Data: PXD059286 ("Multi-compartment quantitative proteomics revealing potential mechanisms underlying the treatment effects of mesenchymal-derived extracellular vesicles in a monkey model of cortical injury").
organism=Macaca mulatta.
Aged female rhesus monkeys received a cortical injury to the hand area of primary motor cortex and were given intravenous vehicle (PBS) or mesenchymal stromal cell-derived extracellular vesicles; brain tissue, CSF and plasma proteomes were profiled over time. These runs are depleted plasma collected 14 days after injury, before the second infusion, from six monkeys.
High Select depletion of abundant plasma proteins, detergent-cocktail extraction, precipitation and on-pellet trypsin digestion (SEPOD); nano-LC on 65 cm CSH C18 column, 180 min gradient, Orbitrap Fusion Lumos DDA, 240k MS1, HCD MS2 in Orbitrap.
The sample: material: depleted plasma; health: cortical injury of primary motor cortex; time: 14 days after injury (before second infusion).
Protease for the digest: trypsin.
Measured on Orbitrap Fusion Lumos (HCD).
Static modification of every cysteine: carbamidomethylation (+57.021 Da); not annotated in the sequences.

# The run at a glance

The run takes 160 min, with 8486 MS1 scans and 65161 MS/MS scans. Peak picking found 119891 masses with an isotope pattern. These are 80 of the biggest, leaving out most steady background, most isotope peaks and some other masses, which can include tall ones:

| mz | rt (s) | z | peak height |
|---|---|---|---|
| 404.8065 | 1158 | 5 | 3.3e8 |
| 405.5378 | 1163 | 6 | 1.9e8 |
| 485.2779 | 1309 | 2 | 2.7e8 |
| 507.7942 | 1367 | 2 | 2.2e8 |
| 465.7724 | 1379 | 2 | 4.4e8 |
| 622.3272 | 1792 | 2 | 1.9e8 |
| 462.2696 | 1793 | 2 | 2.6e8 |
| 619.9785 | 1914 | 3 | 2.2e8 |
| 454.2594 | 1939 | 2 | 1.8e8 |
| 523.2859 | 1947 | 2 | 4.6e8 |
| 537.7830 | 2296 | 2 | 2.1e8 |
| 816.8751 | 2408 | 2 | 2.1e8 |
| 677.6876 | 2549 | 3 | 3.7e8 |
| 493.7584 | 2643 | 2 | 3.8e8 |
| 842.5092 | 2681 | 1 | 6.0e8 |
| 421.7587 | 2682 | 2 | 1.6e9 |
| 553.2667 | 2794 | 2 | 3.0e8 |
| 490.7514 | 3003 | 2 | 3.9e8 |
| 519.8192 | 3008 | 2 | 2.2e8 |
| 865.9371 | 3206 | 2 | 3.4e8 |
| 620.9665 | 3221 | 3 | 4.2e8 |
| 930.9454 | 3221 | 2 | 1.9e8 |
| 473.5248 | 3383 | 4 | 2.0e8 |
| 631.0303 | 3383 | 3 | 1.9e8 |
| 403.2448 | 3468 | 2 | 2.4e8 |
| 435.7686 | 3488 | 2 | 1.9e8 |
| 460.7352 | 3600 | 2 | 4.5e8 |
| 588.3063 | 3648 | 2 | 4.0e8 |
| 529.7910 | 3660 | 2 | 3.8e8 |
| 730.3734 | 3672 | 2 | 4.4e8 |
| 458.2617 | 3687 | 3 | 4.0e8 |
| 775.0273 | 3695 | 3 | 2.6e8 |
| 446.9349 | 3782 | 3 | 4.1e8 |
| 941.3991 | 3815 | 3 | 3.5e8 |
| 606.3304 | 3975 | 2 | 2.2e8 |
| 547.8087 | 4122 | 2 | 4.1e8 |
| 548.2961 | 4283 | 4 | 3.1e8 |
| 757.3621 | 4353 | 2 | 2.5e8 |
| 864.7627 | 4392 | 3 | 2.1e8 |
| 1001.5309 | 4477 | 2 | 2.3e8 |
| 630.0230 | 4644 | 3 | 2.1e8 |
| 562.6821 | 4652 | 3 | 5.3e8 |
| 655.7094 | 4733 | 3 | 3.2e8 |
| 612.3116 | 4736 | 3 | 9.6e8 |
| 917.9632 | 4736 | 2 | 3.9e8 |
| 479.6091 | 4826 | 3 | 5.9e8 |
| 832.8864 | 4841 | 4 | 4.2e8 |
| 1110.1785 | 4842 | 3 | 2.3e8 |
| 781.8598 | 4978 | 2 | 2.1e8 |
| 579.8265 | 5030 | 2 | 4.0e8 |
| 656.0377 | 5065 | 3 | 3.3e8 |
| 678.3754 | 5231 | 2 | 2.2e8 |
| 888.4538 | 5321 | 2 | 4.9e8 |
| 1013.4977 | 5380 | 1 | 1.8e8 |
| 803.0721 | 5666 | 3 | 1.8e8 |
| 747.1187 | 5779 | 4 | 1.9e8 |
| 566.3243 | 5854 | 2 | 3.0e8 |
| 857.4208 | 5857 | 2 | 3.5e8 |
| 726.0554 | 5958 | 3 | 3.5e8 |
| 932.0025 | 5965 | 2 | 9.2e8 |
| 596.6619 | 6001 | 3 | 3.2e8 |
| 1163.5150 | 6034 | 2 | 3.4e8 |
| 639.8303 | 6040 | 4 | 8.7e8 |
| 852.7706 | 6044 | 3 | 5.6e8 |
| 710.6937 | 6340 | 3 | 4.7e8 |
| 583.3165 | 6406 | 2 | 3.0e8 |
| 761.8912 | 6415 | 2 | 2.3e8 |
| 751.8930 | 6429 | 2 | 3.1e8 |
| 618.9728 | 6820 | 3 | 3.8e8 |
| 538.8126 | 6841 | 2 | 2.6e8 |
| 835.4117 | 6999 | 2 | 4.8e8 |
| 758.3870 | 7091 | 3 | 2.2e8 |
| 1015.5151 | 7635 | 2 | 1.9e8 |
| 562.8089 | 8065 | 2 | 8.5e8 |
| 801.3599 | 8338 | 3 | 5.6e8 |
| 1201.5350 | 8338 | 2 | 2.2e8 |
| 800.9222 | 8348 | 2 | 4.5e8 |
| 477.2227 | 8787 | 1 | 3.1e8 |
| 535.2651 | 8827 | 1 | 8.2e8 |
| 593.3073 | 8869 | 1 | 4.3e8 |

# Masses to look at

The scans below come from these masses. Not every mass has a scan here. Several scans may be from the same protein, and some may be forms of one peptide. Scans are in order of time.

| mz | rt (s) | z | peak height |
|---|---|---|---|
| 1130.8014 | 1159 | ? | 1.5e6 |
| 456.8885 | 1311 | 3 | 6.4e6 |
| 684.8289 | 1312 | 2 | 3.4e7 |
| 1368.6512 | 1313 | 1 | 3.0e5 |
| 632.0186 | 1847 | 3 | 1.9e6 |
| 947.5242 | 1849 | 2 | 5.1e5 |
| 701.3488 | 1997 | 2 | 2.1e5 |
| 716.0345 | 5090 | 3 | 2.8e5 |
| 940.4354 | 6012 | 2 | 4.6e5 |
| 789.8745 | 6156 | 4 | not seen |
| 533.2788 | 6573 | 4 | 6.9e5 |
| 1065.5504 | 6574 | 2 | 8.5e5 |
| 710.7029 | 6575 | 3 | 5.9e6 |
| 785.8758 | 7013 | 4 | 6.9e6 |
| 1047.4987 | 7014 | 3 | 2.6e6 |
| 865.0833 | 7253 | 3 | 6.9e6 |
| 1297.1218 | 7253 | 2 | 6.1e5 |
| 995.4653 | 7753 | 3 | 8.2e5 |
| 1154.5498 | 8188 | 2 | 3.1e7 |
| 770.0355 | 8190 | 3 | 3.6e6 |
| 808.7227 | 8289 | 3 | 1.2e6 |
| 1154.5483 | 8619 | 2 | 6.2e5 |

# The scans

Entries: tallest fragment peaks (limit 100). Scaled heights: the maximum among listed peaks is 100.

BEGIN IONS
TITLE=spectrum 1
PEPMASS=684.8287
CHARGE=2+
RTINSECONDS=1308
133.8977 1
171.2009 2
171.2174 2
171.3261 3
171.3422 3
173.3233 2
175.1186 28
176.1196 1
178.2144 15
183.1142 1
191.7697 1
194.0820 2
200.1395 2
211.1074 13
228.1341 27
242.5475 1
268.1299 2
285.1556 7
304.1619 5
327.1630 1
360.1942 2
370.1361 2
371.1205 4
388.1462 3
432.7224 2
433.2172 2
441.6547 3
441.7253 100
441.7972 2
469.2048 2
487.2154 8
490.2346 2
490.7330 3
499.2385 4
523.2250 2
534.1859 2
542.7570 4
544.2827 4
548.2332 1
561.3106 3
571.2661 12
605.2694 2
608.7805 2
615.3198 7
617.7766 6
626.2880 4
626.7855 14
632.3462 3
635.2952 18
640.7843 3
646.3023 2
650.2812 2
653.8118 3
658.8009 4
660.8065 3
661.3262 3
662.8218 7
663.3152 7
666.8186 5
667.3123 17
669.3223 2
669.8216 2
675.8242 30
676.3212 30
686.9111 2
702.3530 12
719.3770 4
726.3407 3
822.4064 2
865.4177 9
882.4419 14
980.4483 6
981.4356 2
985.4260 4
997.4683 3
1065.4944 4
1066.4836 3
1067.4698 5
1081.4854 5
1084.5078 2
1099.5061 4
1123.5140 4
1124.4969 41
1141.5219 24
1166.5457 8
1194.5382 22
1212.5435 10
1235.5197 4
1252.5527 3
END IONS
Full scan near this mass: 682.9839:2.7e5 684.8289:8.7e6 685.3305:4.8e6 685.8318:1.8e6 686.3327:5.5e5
Candidates:
1) VQGSDYSATRER (99%)
Source protein: Inter-alpha-trypsin inhibitor heavy chain 4 (ITIH4, F7GAF7)
Assignments: y7 2+ (441.73), y10-NH3 (1124.50), prec-NH3 2+ (676.32), prec-H2O 2+ (675.82), y1 (175.12), b2 (228.13), y10 (1141.52), b11 (1194.54), y11 2+ (635.30), y11-NH3 2+ (626.79), y7 (882.44), b2-NH3 (211.11), y6-NH3 (702.35), y10 2+ (571.27), y7-NH3 (865.42), a11 (1166.55), b5 (487.22), b3 (285.16), y5-NH3 (615.32), y8-NH3 (980.45), y2 (304.16), y9-NH3 (1067.47), y6 (719.38), y11-H2O 2+ (626.29), y8 2+ (499.24), b10 (1065.49), y9 2+ (542.76), y10-H2O (1123.51), y4-NH3 (544.28), y8 (997.47), y4 (561.31), y9-H2O (1066.48), y11-NH3 (1252.55), internal QGSD (388.15), y5 (632.35), y9 (1084.51), y6 2+ (360.19), a2 (200.14), y7-H2O 2+ (432.72), y8-H2O 2+ (490.23), b6 (650.28), b5-H2O (469.20), b3-NH3 (268.13), y1 isotope (176.12)

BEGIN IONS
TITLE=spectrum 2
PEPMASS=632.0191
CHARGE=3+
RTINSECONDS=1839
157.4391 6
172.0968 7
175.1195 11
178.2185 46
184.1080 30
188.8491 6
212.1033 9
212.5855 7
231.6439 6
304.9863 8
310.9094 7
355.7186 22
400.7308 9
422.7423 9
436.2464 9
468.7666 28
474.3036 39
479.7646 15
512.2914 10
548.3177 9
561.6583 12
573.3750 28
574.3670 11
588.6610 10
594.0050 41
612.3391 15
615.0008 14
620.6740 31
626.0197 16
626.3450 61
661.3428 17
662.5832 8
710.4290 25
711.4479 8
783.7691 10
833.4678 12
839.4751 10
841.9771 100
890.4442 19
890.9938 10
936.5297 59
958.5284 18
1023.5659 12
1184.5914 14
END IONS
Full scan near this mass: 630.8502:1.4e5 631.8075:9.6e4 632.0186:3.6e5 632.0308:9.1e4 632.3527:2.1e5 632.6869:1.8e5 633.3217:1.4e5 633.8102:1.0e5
Candidates:
1) NPPVRVHASPEHVVVTR (99%)
Source protein: Inter-alpha-trypsin inhibitor heavy chain 4 (ITIH4, F7GAF7)
Assignments: y15 2+ (841.98), prec-NH3 3+ (626.35), y8 (936.53), y16 3+ (594.01), y4 (474.30), a2 (184.11), y8 2+ (468.77), y5 (573.38), y6 (710.43), y6 2+ (355.72), b9 (958.53), b12 2+ (661.34), prec-H2O 3+ (626.02), b9 2+ (479.76), y15 3+ (561.66), y9 (1023.57), y15-NH3 2+ (833.47), y1 (175.12), y7 (839.48), b2 (212.10), b8 2+ (436.25), b7 2+ (400.73)

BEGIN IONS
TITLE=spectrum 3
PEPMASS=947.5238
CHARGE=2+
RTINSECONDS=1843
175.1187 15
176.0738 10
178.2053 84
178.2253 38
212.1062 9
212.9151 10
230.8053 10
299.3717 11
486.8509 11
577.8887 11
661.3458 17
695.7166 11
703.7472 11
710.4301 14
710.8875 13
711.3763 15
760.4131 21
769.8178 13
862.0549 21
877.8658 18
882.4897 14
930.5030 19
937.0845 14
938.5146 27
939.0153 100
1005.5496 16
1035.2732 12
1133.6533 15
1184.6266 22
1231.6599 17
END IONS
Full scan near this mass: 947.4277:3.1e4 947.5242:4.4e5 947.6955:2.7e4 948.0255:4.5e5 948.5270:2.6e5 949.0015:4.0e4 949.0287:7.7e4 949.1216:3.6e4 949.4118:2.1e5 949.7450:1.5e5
The same neutral mass as scan 2, at another charge and at about the same time. Recurring here: that scan's b2, b12 2+, y1 and y6.
Candidates:
1) NPPVRVHASPEHVVVTR (90%)
Source protein: Inter-alpha-trypsin inhibitor heavy chain 4 (ITIH4, F7GAF7)
Assignments: prec-NH3 2+ (939.02), prec-H2O 2+ (938.51), b11 (1184.63), b14 2+ (760.41), y11 (1231.66), b12 2+ (661.35), y9-H2O (1005.55), y1 (175.12), y6 (710.43), b13 2+ (710.89), b2 (212.11)

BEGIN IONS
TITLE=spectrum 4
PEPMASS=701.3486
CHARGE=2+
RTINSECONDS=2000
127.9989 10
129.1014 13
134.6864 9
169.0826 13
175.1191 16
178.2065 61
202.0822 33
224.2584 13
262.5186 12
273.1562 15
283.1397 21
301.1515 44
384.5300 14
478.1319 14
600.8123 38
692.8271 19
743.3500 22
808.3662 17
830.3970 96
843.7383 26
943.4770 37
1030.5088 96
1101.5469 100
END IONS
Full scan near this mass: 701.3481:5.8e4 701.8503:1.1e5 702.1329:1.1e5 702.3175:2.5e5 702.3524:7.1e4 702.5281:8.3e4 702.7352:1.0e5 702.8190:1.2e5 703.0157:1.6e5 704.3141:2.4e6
Candidates:
1) NSVASISTCHGLR (99%)
Source protein: ADAM like decysin 1 (ADAMDEC1, F7GJP1)
Assignments: y10 (1101.55), y7 (830.40), y9 (1030.51), b3 (301.15), y11 2+ (600.81), y8 (943.48), b2 (202.08), b3-H2O (283.14), y1 (175.12), a3 (273.16)

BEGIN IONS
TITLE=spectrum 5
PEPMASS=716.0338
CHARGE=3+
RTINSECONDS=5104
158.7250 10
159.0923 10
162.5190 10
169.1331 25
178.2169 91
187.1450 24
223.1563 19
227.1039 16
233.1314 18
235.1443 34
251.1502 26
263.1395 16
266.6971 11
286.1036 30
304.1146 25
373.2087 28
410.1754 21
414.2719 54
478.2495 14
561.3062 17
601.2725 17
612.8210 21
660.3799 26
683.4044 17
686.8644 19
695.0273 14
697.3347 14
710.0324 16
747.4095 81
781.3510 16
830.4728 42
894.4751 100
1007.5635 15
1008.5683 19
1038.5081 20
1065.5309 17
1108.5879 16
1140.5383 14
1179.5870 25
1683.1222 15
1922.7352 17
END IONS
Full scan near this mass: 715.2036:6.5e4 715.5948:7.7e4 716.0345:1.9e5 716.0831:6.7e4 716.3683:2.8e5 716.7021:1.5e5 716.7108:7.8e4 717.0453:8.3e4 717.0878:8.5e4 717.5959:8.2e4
Candidates:
1) SSEYKWKETLFSVM[+15.9949]PGLK (99%)
Source protein: Inter-alpha-trypsin inhibitor heavy chain 4 (ITIH4, F7GAF7)
Assignments: y8 (894.48), y7 (747.41), y4 (414.27), b3-H2O (286.10), y6 (660.38), b3 (304.11), b8 (1038.51), y9 isotope (1008.57), y5 (561.31), prec-H2O 3+ (710.03), b6 (781.35), y9 (1007.56), internal YKW (478.25), immonium W (159.09)

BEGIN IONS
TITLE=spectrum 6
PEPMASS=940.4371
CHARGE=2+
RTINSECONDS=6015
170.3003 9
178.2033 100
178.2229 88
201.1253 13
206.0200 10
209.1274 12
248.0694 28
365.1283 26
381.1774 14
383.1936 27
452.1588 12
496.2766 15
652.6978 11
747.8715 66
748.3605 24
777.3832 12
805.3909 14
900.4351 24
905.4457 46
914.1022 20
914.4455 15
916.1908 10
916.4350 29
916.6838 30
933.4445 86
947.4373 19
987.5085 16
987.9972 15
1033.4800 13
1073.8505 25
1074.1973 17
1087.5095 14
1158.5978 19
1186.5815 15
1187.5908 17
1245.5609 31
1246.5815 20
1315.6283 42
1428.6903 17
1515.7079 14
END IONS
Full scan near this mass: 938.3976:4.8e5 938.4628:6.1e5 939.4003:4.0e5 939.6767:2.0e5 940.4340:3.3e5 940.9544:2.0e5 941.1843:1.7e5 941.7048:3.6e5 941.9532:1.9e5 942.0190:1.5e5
Candidates:
1) RLDYQEGAPGVEISCW (90%)
Source protein: Inter-alpha-trypsin inhibitor heavy chain 4 (ITIH4, F7GAF7)
Assignments: b8 (933.44), a8 (905.45), b12 (1315.63), internal PGVE (383.19), y2 (365.13), y8 (947.44), a11 (1158.60), b11 isotope (1187.59), b13 (1428.69), internal PGVEI (496.28), b11 (1186.58), b6 (805.39), b10 (1087.51), y3 (452.16)

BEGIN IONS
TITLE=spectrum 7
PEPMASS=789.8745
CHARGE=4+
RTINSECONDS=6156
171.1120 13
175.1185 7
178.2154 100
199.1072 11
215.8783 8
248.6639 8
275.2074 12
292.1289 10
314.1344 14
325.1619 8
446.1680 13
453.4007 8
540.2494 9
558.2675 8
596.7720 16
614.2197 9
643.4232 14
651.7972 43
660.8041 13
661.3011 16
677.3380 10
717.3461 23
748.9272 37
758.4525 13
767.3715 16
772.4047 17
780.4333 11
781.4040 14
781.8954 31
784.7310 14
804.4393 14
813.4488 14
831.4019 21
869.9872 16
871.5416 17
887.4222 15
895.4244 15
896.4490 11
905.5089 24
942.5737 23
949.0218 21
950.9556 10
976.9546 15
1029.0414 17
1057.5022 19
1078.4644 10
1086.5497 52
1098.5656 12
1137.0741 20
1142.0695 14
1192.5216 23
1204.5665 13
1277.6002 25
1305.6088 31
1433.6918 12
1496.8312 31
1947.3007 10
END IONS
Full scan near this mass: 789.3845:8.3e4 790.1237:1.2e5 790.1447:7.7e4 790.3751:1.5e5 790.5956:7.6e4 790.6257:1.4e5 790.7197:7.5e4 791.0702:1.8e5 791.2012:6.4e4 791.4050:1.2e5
Candidates:
1) FSSHVGGSLGQFYQEVLW[+15.9949]GSPAASDDSRR (30%)
Source protein: Inter-alpha-trypsin inhibitor heavy chain 4 (ITIH4, F7GAF7), if the peptide is right
Assignments: y12-H2O 2+ (651.80), y13 2+ (717.35), y15 2+ (831.40), b11 (1057.50), y12 2+ isotope (661.30), y16 2+ (895.42), y17 2+ (976.95), b12 (1204.57), y12 2+ (660.80), y13 (1433.69), b5-H2O (540.25), b5 (558.27), y1 (175.12)

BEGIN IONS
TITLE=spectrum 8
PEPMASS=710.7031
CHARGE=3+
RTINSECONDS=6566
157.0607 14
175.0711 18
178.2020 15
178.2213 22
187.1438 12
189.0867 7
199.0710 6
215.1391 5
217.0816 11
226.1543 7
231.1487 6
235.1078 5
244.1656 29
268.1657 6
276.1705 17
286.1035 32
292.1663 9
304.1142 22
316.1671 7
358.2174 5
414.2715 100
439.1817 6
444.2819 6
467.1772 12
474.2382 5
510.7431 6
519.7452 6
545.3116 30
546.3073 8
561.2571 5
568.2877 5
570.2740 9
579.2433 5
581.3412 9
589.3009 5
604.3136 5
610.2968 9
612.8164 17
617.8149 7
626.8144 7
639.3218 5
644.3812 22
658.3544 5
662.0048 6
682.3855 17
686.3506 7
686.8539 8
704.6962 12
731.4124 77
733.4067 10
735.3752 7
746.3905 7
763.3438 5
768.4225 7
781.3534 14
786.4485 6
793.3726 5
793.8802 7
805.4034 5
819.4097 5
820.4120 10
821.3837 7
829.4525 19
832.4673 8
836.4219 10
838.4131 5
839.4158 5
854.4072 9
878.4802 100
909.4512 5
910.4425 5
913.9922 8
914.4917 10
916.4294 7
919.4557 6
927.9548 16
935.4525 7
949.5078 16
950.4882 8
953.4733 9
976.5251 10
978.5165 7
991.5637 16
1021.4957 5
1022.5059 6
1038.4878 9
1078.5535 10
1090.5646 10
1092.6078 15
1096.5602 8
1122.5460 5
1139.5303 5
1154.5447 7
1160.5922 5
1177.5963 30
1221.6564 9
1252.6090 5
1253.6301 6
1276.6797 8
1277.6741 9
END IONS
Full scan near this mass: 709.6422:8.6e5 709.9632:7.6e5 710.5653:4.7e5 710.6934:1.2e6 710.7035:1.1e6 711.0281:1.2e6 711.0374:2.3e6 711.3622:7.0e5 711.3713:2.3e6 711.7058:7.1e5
Relative to scan 5, the neutral mass is about 15.99 Da lighter. Recurring here: that scan's b3, b6, b8 and y4. Shifted by that mass: scan 5's y5 to 545.31, y6 to 644.38, y7 to 731.41, y8 to 878.48, y9 to 991.56.
Candidates:
1) SSEYKWKETLFSVMPGLK (99%)
Source protein: Inter-alpha-trypsin inhibitor heavy chain 4 (ITIH4, F7GAF7)
Assignments: y4 (414.27), y8 (878.48), y7 (731.41), b3-H2O (286.10), y5 (545.31), y6 (644.38), b3 (304.11), b2 (175.07), y9 (991.56), y10 (1092.61), b2-H2O (157.06), b6 (781.35), internal TL-CO (187.14), b4 (467.18), prec-H2O 3+ (704.70), internal SE (217.08), y15 2+ isotope (914.49), internal YK (292.17), b8 (1038.49), b9 2+ (570.27), y11 (1221.66), y15 2+ (913.99), y14 2+ (832.47), internal SE-CO (189.09), y13 2+ (768.42), y16 2+ (978.52), b10-H2O 2+ (617.81), b10 2+ (626.81), b8-H2O 2+ (510.74), internal PGL (268.17), a4 (439.18), b8 2+ (519.75), internal SE-H2O (199.07), b7 (909.45), b6-H2O (763.34), b10 (1252.61), internal TL (215.14), b9 (1139.53), internal FS (235.11)
Likely interfering peptide: FKSEFSQVSNFFTHSLPK [z=3] - y2 (244.17), b2 (276.17), y4 (444.28), y5 (581.34), y6 (682.39), y7 (829.45), b7 (854.41), b8 (953.47), y8 (976.53), y9 (1090.56), b10 (1154.54), y10 (1177.60)

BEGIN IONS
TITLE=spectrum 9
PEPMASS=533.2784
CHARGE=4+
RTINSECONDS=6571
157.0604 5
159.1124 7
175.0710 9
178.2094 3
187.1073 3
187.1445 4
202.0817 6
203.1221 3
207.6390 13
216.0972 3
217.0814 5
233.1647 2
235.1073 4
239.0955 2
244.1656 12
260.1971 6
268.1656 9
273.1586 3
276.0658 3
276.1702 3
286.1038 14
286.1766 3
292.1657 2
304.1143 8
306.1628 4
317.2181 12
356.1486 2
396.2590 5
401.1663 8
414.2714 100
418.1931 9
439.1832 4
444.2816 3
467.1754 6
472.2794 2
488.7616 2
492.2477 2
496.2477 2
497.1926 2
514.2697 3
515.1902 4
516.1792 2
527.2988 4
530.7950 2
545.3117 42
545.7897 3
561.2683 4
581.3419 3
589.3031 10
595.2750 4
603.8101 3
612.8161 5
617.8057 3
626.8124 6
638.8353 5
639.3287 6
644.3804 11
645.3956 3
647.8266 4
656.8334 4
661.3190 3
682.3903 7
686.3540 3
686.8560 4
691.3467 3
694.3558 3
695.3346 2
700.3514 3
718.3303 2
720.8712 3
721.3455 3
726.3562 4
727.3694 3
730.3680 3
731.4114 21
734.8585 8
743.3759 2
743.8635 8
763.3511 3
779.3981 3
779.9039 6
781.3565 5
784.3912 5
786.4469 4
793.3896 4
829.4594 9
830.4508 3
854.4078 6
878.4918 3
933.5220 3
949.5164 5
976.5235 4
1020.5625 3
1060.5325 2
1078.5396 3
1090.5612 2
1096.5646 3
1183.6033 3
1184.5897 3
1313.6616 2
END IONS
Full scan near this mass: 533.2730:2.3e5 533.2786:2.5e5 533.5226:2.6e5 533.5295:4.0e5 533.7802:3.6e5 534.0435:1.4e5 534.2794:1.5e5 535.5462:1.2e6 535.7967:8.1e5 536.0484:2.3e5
The same neutral mass as scan 8, at another charge and at about the same time. Shared peaks include scan 8's b3, b4, b6, b10 2+, y4, y5, y6 and y7.
Candidates:
1) SSEYKWKETLFSVMPGLK (99%)
Source protein: Inter-alpha-trypsin inhibitor heavy chain 4 (ITIH4, F7GAF7)
Assignments: y4 (414.27), y5 (545.31), y7 (731.41), b3-H2O (286.10), y4 2+ (207.64), y3 (317.22), y6 (644.38), internal PGL (268.17), b2 (175.07), b3 (304.11), b12 2+ (743.86), b12-H2O 2+ (734.86), y3 2+ (159.11), y2 (260.20), b10 2+ (626.81), b4 (467.18), b13-H2O 2+ (784.39), b6 (781.36), internal SE (217.08), b2-H2O (157.06), y4-H2O (396.26), a4 (439.18), b9-H2O 2+ (561.27), b5 (595.28), internal FS (235.11), b13 2+ (793.39), b11 2+ (700.35), internal SV (187.11), b10-H2O 2+ (617.81), y5 2+ (273.16), b11-H2O 2+ (691.35), internal KETL (472.28), internal YK (292.17), b12 3+ (496.25)
Likely interfering peptide: FKSEFSQVSNFFTHSLPK [z=4] - y2 (244.17), b2 (276.17), y4 (444.28), b4 (492.25), y5 (581.34), y6 (682.39), y7 (829.46), b7 (854.41), y8 (976.52), y9 (1090.56)

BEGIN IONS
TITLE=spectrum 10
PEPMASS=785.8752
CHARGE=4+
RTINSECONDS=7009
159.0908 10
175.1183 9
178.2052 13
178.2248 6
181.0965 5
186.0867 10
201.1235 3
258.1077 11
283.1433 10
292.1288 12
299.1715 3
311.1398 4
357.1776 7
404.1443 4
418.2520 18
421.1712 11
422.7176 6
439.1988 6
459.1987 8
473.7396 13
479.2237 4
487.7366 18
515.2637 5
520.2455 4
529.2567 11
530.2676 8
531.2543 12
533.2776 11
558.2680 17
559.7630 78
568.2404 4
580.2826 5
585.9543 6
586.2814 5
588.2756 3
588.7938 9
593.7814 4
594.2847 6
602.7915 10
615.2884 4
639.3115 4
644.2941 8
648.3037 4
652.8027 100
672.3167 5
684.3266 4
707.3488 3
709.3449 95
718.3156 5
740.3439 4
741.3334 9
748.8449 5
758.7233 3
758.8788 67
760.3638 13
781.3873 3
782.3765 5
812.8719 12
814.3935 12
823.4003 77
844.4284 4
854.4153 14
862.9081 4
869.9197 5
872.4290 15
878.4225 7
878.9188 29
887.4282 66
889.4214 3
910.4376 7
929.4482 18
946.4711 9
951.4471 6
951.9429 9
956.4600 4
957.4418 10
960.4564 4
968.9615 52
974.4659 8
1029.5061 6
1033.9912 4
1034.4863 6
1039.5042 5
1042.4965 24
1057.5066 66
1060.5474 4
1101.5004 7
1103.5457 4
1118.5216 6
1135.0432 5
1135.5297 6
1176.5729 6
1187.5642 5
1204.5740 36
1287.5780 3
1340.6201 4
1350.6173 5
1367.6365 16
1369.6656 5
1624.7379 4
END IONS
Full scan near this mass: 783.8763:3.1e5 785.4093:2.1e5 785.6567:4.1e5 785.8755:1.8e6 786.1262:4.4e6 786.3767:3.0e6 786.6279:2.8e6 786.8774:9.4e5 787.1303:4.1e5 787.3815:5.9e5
Candidates:
1) FSSHVGGSLGQFYQEVLWGSPAASDDSRR (99%)
Source protein: Inter-alpha-trypsin inhibitor heavy chain 4 (ITIH4, F7GAF7)
Assignments: y12 2+ (652.80), y13 2+ (709.34), y11 2+ (559.76), y15 2+ (823.40), y14 2+ (758.88), b11 (1057.51), y16 2+ (887.43), y17 2+ (968.96), b12 (1204.57), y16-NH3 2+ (878.92), y18 2+ (1042.50), b10 (929.45), y3 (418.25), y9 2+ (487.74), b5 (558.27), b13 (1367.64), b9 (872.43), b9-H2O (854.42), y10 2+ (531.25), y15-H2O 2+ (814.39), internal YQ (292.13), b15 2+ (812.87), b11 2+ (529.26), internal QE (258.11), y4 (533.28), internal YQE (421.17), b12 2+ (602.79), internal FY-CO (283.14), y9-NH3 (957.44), internal GQ (186.09), immonium W (159.09), b8-H2O (741.33), y1 (175.12), b4 (459.20), y9 (974.47), y12-NH3 2+ (644.29), y16-H2O 2+ (878.42), y11-NH3 (1101.50), internal QEV (357.18), b17-NH3 2+ (910.44), a12 (1176.57), a11 (1029.51), internal QFY (439.20), y11 (1118.52), b12-H2O 2+ isotope (594.28), y18-NH3 2+ isotope (1034.49), b7 (672.32), y4-H2O (515.26), b11-H2O (1039.50), y6-NH3 (718.32), y20 2+ (1135.04), b13-NH3 (1350.62), internal FYQE (568.24), b13 2+ (684.33), y9-H2O (956.46), b12-H2O 2+ (593.78), a9 (844.43), y18-NH3 2+ (1033.99), b6 (615.29), b15 (1624.74), internal FY (311.14), y17-NH3 2+ (960.46), y5 (648.30), y9-NH3 2+ (479.22), internal SL (201.12), y12-NH3 (1287.58), internal LGQ (299.17)

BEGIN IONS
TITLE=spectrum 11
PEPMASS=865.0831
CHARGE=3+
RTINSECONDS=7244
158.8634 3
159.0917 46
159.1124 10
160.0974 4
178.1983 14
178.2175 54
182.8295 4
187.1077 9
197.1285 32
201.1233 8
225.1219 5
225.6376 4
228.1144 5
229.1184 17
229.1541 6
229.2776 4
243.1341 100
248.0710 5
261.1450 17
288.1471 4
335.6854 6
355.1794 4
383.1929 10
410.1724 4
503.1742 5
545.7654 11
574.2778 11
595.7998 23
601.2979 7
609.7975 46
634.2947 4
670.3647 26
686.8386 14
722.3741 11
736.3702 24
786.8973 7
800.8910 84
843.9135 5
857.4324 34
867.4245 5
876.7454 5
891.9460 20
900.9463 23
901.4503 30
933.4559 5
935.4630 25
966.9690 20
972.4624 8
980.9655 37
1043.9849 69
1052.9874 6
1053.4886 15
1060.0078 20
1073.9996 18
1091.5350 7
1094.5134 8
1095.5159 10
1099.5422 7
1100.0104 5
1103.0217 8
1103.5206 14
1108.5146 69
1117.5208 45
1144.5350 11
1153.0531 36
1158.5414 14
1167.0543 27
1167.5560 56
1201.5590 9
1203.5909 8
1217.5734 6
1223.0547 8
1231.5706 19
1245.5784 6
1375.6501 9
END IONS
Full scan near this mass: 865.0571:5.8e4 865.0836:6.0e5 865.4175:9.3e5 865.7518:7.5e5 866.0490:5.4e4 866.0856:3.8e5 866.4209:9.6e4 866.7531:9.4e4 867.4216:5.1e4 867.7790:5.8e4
Candidates:
1) ERRLDYQEGAPGVEISCWSVEL (99%)
Source protein: Inter-alpha-trypsin inhibitor heavy chain 4 (ITIH4, F7GAF7)
Assignments: y2-H2O (243.13), b14 2+ (800.89), b19-H2O 2+ (1108.51), b20 2+ isotope (1167.56), b10 2+ (609.80), immonium W (159.09), b19 2+ (1117.52), b17 2+ (980.97), b15 2+ (857.43), b16 2+ isotope (901.45), b20 2+ (1167.05), b5 (670.36), b13 2+ (736.37), b16 2+ (900.95), b16-H2O 2+ (891.95), b21 2+ (1231.57), b18 2+ (1074.00), y2 (261.15), internal LD (229.12), b12 2+ (686.84), b20-NH3 2+ (1158.54), b9 2+ (574.28), b8 2+ (545.77), internal SV-CO (159.11), internal PGVE (383.19), b10-NH3 (1201.56), y12 (1375.65), internal SV (187.11), internal IS (201.12), b21-NH3 2+ (1223.05), b5 2+ (335.69), internal SC (248.07)

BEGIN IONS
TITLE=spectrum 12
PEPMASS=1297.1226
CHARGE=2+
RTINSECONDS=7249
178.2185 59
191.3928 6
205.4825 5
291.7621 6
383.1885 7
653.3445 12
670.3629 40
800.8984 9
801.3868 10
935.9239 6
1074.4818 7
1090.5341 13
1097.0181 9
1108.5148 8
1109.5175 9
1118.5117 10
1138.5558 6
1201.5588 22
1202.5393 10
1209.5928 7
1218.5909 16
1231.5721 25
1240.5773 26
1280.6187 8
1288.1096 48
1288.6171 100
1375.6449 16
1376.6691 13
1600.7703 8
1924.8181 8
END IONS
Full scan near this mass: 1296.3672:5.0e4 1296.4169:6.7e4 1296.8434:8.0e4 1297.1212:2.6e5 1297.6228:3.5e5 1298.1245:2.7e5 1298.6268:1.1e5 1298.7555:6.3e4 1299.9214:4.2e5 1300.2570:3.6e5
The same neutral mass as scan 11, in a different charge state and at about the same time. Recurring here: scan 11's b5, b14 2+, b21 2+ and y12.
Candidates:
1) ERRLDYQEGAPGVEISCWSVEL (60%)
Source protein: Inter-alpha-trypsin inhibitor heavy chain 4 (ITIH4, F7GAF7), if the peptide is right
Assignments: prec-NH3 2+ (1288.62), prec-H2O 2+ (1288.11), b5 (670.36), b21 2+ (1231.57), b10-NH3 (1201.56), b10 (1218.59), y12 (1375.64), b8 (1090.53), b5-NH3 (653.34), b14 2+ (800.90), b14 (1600.77), b19-H2O 2+ (1108.51)

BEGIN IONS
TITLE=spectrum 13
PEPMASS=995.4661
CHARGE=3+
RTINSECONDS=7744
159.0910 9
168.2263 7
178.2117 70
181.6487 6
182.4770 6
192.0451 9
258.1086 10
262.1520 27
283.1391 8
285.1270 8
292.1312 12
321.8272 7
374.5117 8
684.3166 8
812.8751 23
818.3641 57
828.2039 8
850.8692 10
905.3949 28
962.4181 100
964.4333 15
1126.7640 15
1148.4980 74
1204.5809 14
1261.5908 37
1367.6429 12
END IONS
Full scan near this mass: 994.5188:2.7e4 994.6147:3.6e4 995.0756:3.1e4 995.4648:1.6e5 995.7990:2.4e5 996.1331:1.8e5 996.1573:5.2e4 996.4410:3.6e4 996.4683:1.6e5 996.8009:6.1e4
Compared with scan 10, the neutral mass is about 156.10 Da lighter. Shared peaks include scan 10's b12, b13, b13 2+ and b15 2+. Moved by the same mass, divided by the ion's charge: scan 10's y3 to 262.15 (y2 here), y9 to 818.36 (y8 here), y11 to 962.42 (y10 here), y18 2+ to 964.43 (y17 2+ here).
Candidates:
1) FSSHVGGSLGQFYQEVLWGSPAASDDSR (90%)
Source protein: Inter-alpha-trypsin inhibitor heavy chain 4 (ITIH4, F7GAF7)
Assignments: y10 (962.42), y11 (1148.50), y8 (818.36), y12 (1261.59), y9 (905.39), y2 (262.15), b15 2+ (812.88), y17 2+ (964.43), b12 (1204.58), b13 (1367.64), internal YQ (292.13), internal QE (258.11), immonium W (159.09), b13 2+ (684.32)

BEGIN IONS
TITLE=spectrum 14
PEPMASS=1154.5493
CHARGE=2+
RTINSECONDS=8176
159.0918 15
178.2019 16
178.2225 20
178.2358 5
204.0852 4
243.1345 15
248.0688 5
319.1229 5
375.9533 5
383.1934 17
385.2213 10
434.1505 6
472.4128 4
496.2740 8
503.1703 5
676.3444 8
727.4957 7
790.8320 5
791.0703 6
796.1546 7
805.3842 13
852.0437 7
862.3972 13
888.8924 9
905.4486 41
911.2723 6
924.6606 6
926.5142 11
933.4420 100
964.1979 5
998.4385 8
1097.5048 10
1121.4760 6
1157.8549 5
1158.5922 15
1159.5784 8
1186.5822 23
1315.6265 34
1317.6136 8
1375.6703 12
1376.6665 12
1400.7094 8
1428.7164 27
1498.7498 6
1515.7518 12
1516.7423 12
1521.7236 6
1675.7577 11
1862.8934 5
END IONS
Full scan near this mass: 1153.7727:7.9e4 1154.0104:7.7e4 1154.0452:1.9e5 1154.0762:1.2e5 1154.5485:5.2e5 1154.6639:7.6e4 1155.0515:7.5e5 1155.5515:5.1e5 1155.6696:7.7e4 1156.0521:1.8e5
Against scan 6, the neutral mass is about 428.22 Da heavier. Recurring here: that scan's b6, b8, b11, b12 and b13. Shifted by that mass: scan 6's b10 to 1515.75 (b14 here), y8 to 1375.67 (y12 here).
Candidates:
1) RLDYQEGAPGVEISCWSVEL (99%)
Source protein: Inter-alpha-trypsin inhibitor heavy chain 4 (ITIH4, F7GAF7)
Assignments: b8 (933.44), a8 (905.45), b12 (1315.63), b13 (1428.72), b11 (1186.58), internal PGVE (383.19), immonium W (159.09), a11 (1158.59), y2-H2O (243.13), b7 (862.40), b6 (805.38), b14 isotope (1516.74), y12 isotope (1376.67), b14 (1515.75), y12 (1375.67), b15 (1675.76), b3 (385.22), internal PGVEI (496.27), b5 (676.34), a13 (1400.71), internal SCW (434.15), internal SC (248.07)

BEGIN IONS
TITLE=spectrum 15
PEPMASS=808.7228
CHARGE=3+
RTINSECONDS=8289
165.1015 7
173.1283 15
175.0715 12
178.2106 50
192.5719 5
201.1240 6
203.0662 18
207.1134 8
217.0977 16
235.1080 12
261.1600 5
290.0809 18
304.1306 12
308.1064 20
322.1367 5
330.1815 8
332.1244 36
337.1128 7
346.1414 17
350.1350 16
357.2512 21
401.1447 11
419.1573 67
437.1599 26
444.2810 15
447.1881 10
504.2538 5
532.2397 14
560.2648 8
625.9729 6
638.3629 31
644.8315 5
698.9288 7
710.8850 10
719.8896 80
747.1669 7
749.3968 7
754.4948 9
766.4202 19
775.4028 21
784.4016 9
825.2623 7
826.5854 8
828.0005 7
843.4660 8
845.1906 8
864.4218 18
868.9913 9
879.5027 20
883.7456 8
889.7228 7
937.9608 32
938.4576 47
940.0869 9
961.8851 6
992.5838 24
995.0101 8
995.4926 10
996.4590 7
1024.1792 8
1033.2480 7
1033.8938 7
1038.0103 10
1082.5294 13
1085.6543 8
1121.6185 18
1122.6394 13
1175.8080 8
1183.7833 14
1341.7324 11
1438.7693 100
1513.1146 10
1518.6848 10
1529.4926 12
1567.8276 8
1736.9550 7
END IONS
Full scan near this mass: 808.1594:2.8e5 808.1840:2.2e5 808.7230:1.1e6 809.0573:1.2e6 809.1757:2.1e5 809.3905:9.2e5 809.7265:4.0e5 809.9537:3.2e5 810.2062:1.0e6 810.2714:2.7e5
Candidates:
1) DSFSIFCEPGYELLQGHSPLK (75%)
Assignments: y13 (1438.77), y13 2+ (719.89), b4-H2O (419.16), y16 2+ isotope (938.46), b3-H2O (332.12), y16 2+ (937.96), y6 (638.36), b4 (437.16), y9 (992.58), y3 (357.25), y14-H2O 2+ (775.40), y8 (879.50), internal FC (308.11), y7 (766.42), y10 (1121.62), y15 2+ (864.42), internal CE (290.08), b2 (203.07), internal SF-H2O (217.10), b3 (350.14), y4 (444.28), internal SI-CO (173.13), b5-H2O (532.24), a2 (175.07), internal SF (235.11), y12 (1341.73), y13-H2O 2+ (710.89), internal EPGY (447.19), y18 2+ (1038.01), y14 2+ (784.40), y14 (1567.83), internal SF-CO (207.11), y7-NH3 (749.40), internal SI (201.12), internal IF (261.16), a3 (322.14)

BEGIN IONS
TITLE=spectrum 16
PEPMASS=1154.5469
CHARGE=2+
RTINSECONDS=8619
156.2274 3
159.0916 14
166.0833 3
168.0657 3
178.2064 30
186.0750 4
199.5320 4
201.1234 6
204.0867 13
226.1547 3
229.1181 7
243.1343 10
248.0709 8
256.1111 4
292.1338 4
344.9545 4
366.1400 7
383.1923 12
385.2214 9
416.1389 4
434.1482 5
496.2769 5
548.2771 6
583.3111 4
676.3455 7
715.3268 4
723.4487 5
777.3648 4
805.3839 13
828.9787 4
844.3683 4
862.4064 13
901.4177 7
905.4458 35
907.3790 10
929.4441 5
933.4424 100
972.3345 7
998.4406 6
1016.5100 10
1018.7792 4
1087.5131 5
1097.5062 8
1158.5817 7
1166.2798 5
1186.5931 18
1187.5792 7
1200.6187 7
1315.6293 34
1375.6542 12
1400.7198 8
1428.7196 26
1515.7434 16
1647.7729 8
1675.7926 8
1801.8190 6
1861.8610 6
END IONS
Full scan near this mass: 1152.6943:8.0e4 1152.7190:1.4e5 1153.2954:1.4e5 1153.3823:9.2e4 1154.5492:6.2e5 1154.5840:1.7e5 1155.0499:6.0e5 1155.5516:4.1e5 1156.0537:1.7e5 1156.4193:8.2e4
The same precursor as scan 14, but 7 min later. The peaks in common include that scan's b7, b8, b11, b12, b13, b14, b15 and y12.
Candidates:
1) RLDYQEGAPGVEISCWSVEL (99%)
Source protein: Inter-alpha-trypsin inhibitor heavy chain 4 (ITIH4, F7GAF7)
Assignments: b8 (933.44), a8 (905.45), b12 (1315.63), b13 (1428.72), b11 (1186.59), b14 (1515.74), immonium W (159.09), b6 (805.38), b7 (862.41), y12 (1375.65), internal PGVE (383.19), y2-H2O (243.13), b3 (385.22), internal SC (248.07), a13 (1400.72), a15 (1647.77), b15 (1675.79), internal LD (229.12), b5 (676.35), b16 (1861.86), internal IS (201.12), b4 (548.28), b10 (1087.51), internal SCW (434.15), internal PGVEI (496.28), internal SCW-H2O (416.14), internal PGVEIS (583.31)

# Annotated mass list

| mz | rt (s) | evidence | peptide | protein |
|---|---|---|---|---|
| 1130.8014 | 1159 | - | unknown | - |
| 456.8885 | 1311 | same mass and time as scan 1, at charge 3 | VQGSDYSATRER | ITIH4 |
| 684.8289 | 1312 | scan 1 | VQGSDYSATRER | ITIH4 |
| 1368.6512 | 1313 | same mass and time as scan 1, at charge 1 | VQGSDYSATRER | ITIH4 |
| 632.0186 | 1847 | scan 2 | NPPVRVHASPEHVVVTR | ITIH4 |
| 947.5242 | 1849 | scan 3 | NPPVRVHASPEHVVVTR | ITIH4 |
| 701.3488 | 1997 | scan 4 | NSVASISTCHGLR | ADAMDEC1 |
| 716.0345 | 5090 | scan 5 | SSEYKWKETLFSVM[+15.9949]PGLK | ITIH4 |
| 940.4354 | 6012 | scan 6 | RLDYQEGAPGVEISCW | ITIH4 |
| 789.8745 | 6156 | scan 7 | FSSHVGGSLGQFYQEVLW[+15.9949]GSPAASDDSRR (only a guess) | ITIH4, if the peptide is right |
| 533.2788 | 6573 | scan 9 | SSEYKWKETLFSVMPGLK | ITIH4 |
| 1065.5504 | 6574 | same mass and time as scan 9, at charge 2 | SSEYKWKETLFSVMPGLK | ITIH4 |
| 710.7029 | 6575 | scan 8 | SSEYKWKETLFSVMPGLK | ITIH4 |
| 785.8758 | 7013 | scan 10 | FSSHVGGSLGQFYQEVLWGSPAASDDSRR | ITIH4 |
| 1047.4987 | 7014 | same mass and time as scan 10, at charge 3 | FSSHVGGSLGQFYQEVLWGSPAASDDSRR | ITIH4 |
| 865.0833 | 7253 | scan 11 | ERRLDYQEGAPGVEISCWSVEL | ITIH4 |
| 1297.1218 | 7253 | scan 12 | ERRLDYQEGAPGVEISCWSVEL (uncertain) | ITIH4, if the peptide is right |
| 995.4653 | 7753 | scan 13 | FSSHVGGSLGQFYQEVLWGSPAASDDSR | ITIH4 |
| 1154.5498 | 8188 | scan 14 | RLDYQEGAPGVEISCWSVEL | ITIH4 |
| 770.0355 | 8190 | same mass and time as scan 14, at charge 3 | RLDYQEGAPGVEISCWSVEL | ITIH4 |
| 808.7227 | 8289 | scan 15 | DSFSIFCEPGYELLQGHSPLK (uncertain) | - |
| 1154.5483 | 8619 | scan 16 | RLDYQEGAPGVEISCWSVEL | ITIH4 |

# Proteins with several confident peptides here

- Scans 1, 2, 3, 5, 6, 8, 9, 10, 11, 13, 14 and 16: 8 peptides of Inter-alpha-trypsin inhibitor heavy chain 4 (ITIH4, F7GAF7). These scans cover residues 785-801, 805-822, 863-891 and 895-926 of its 926 residues. Scans 7 and 12 may belong here too.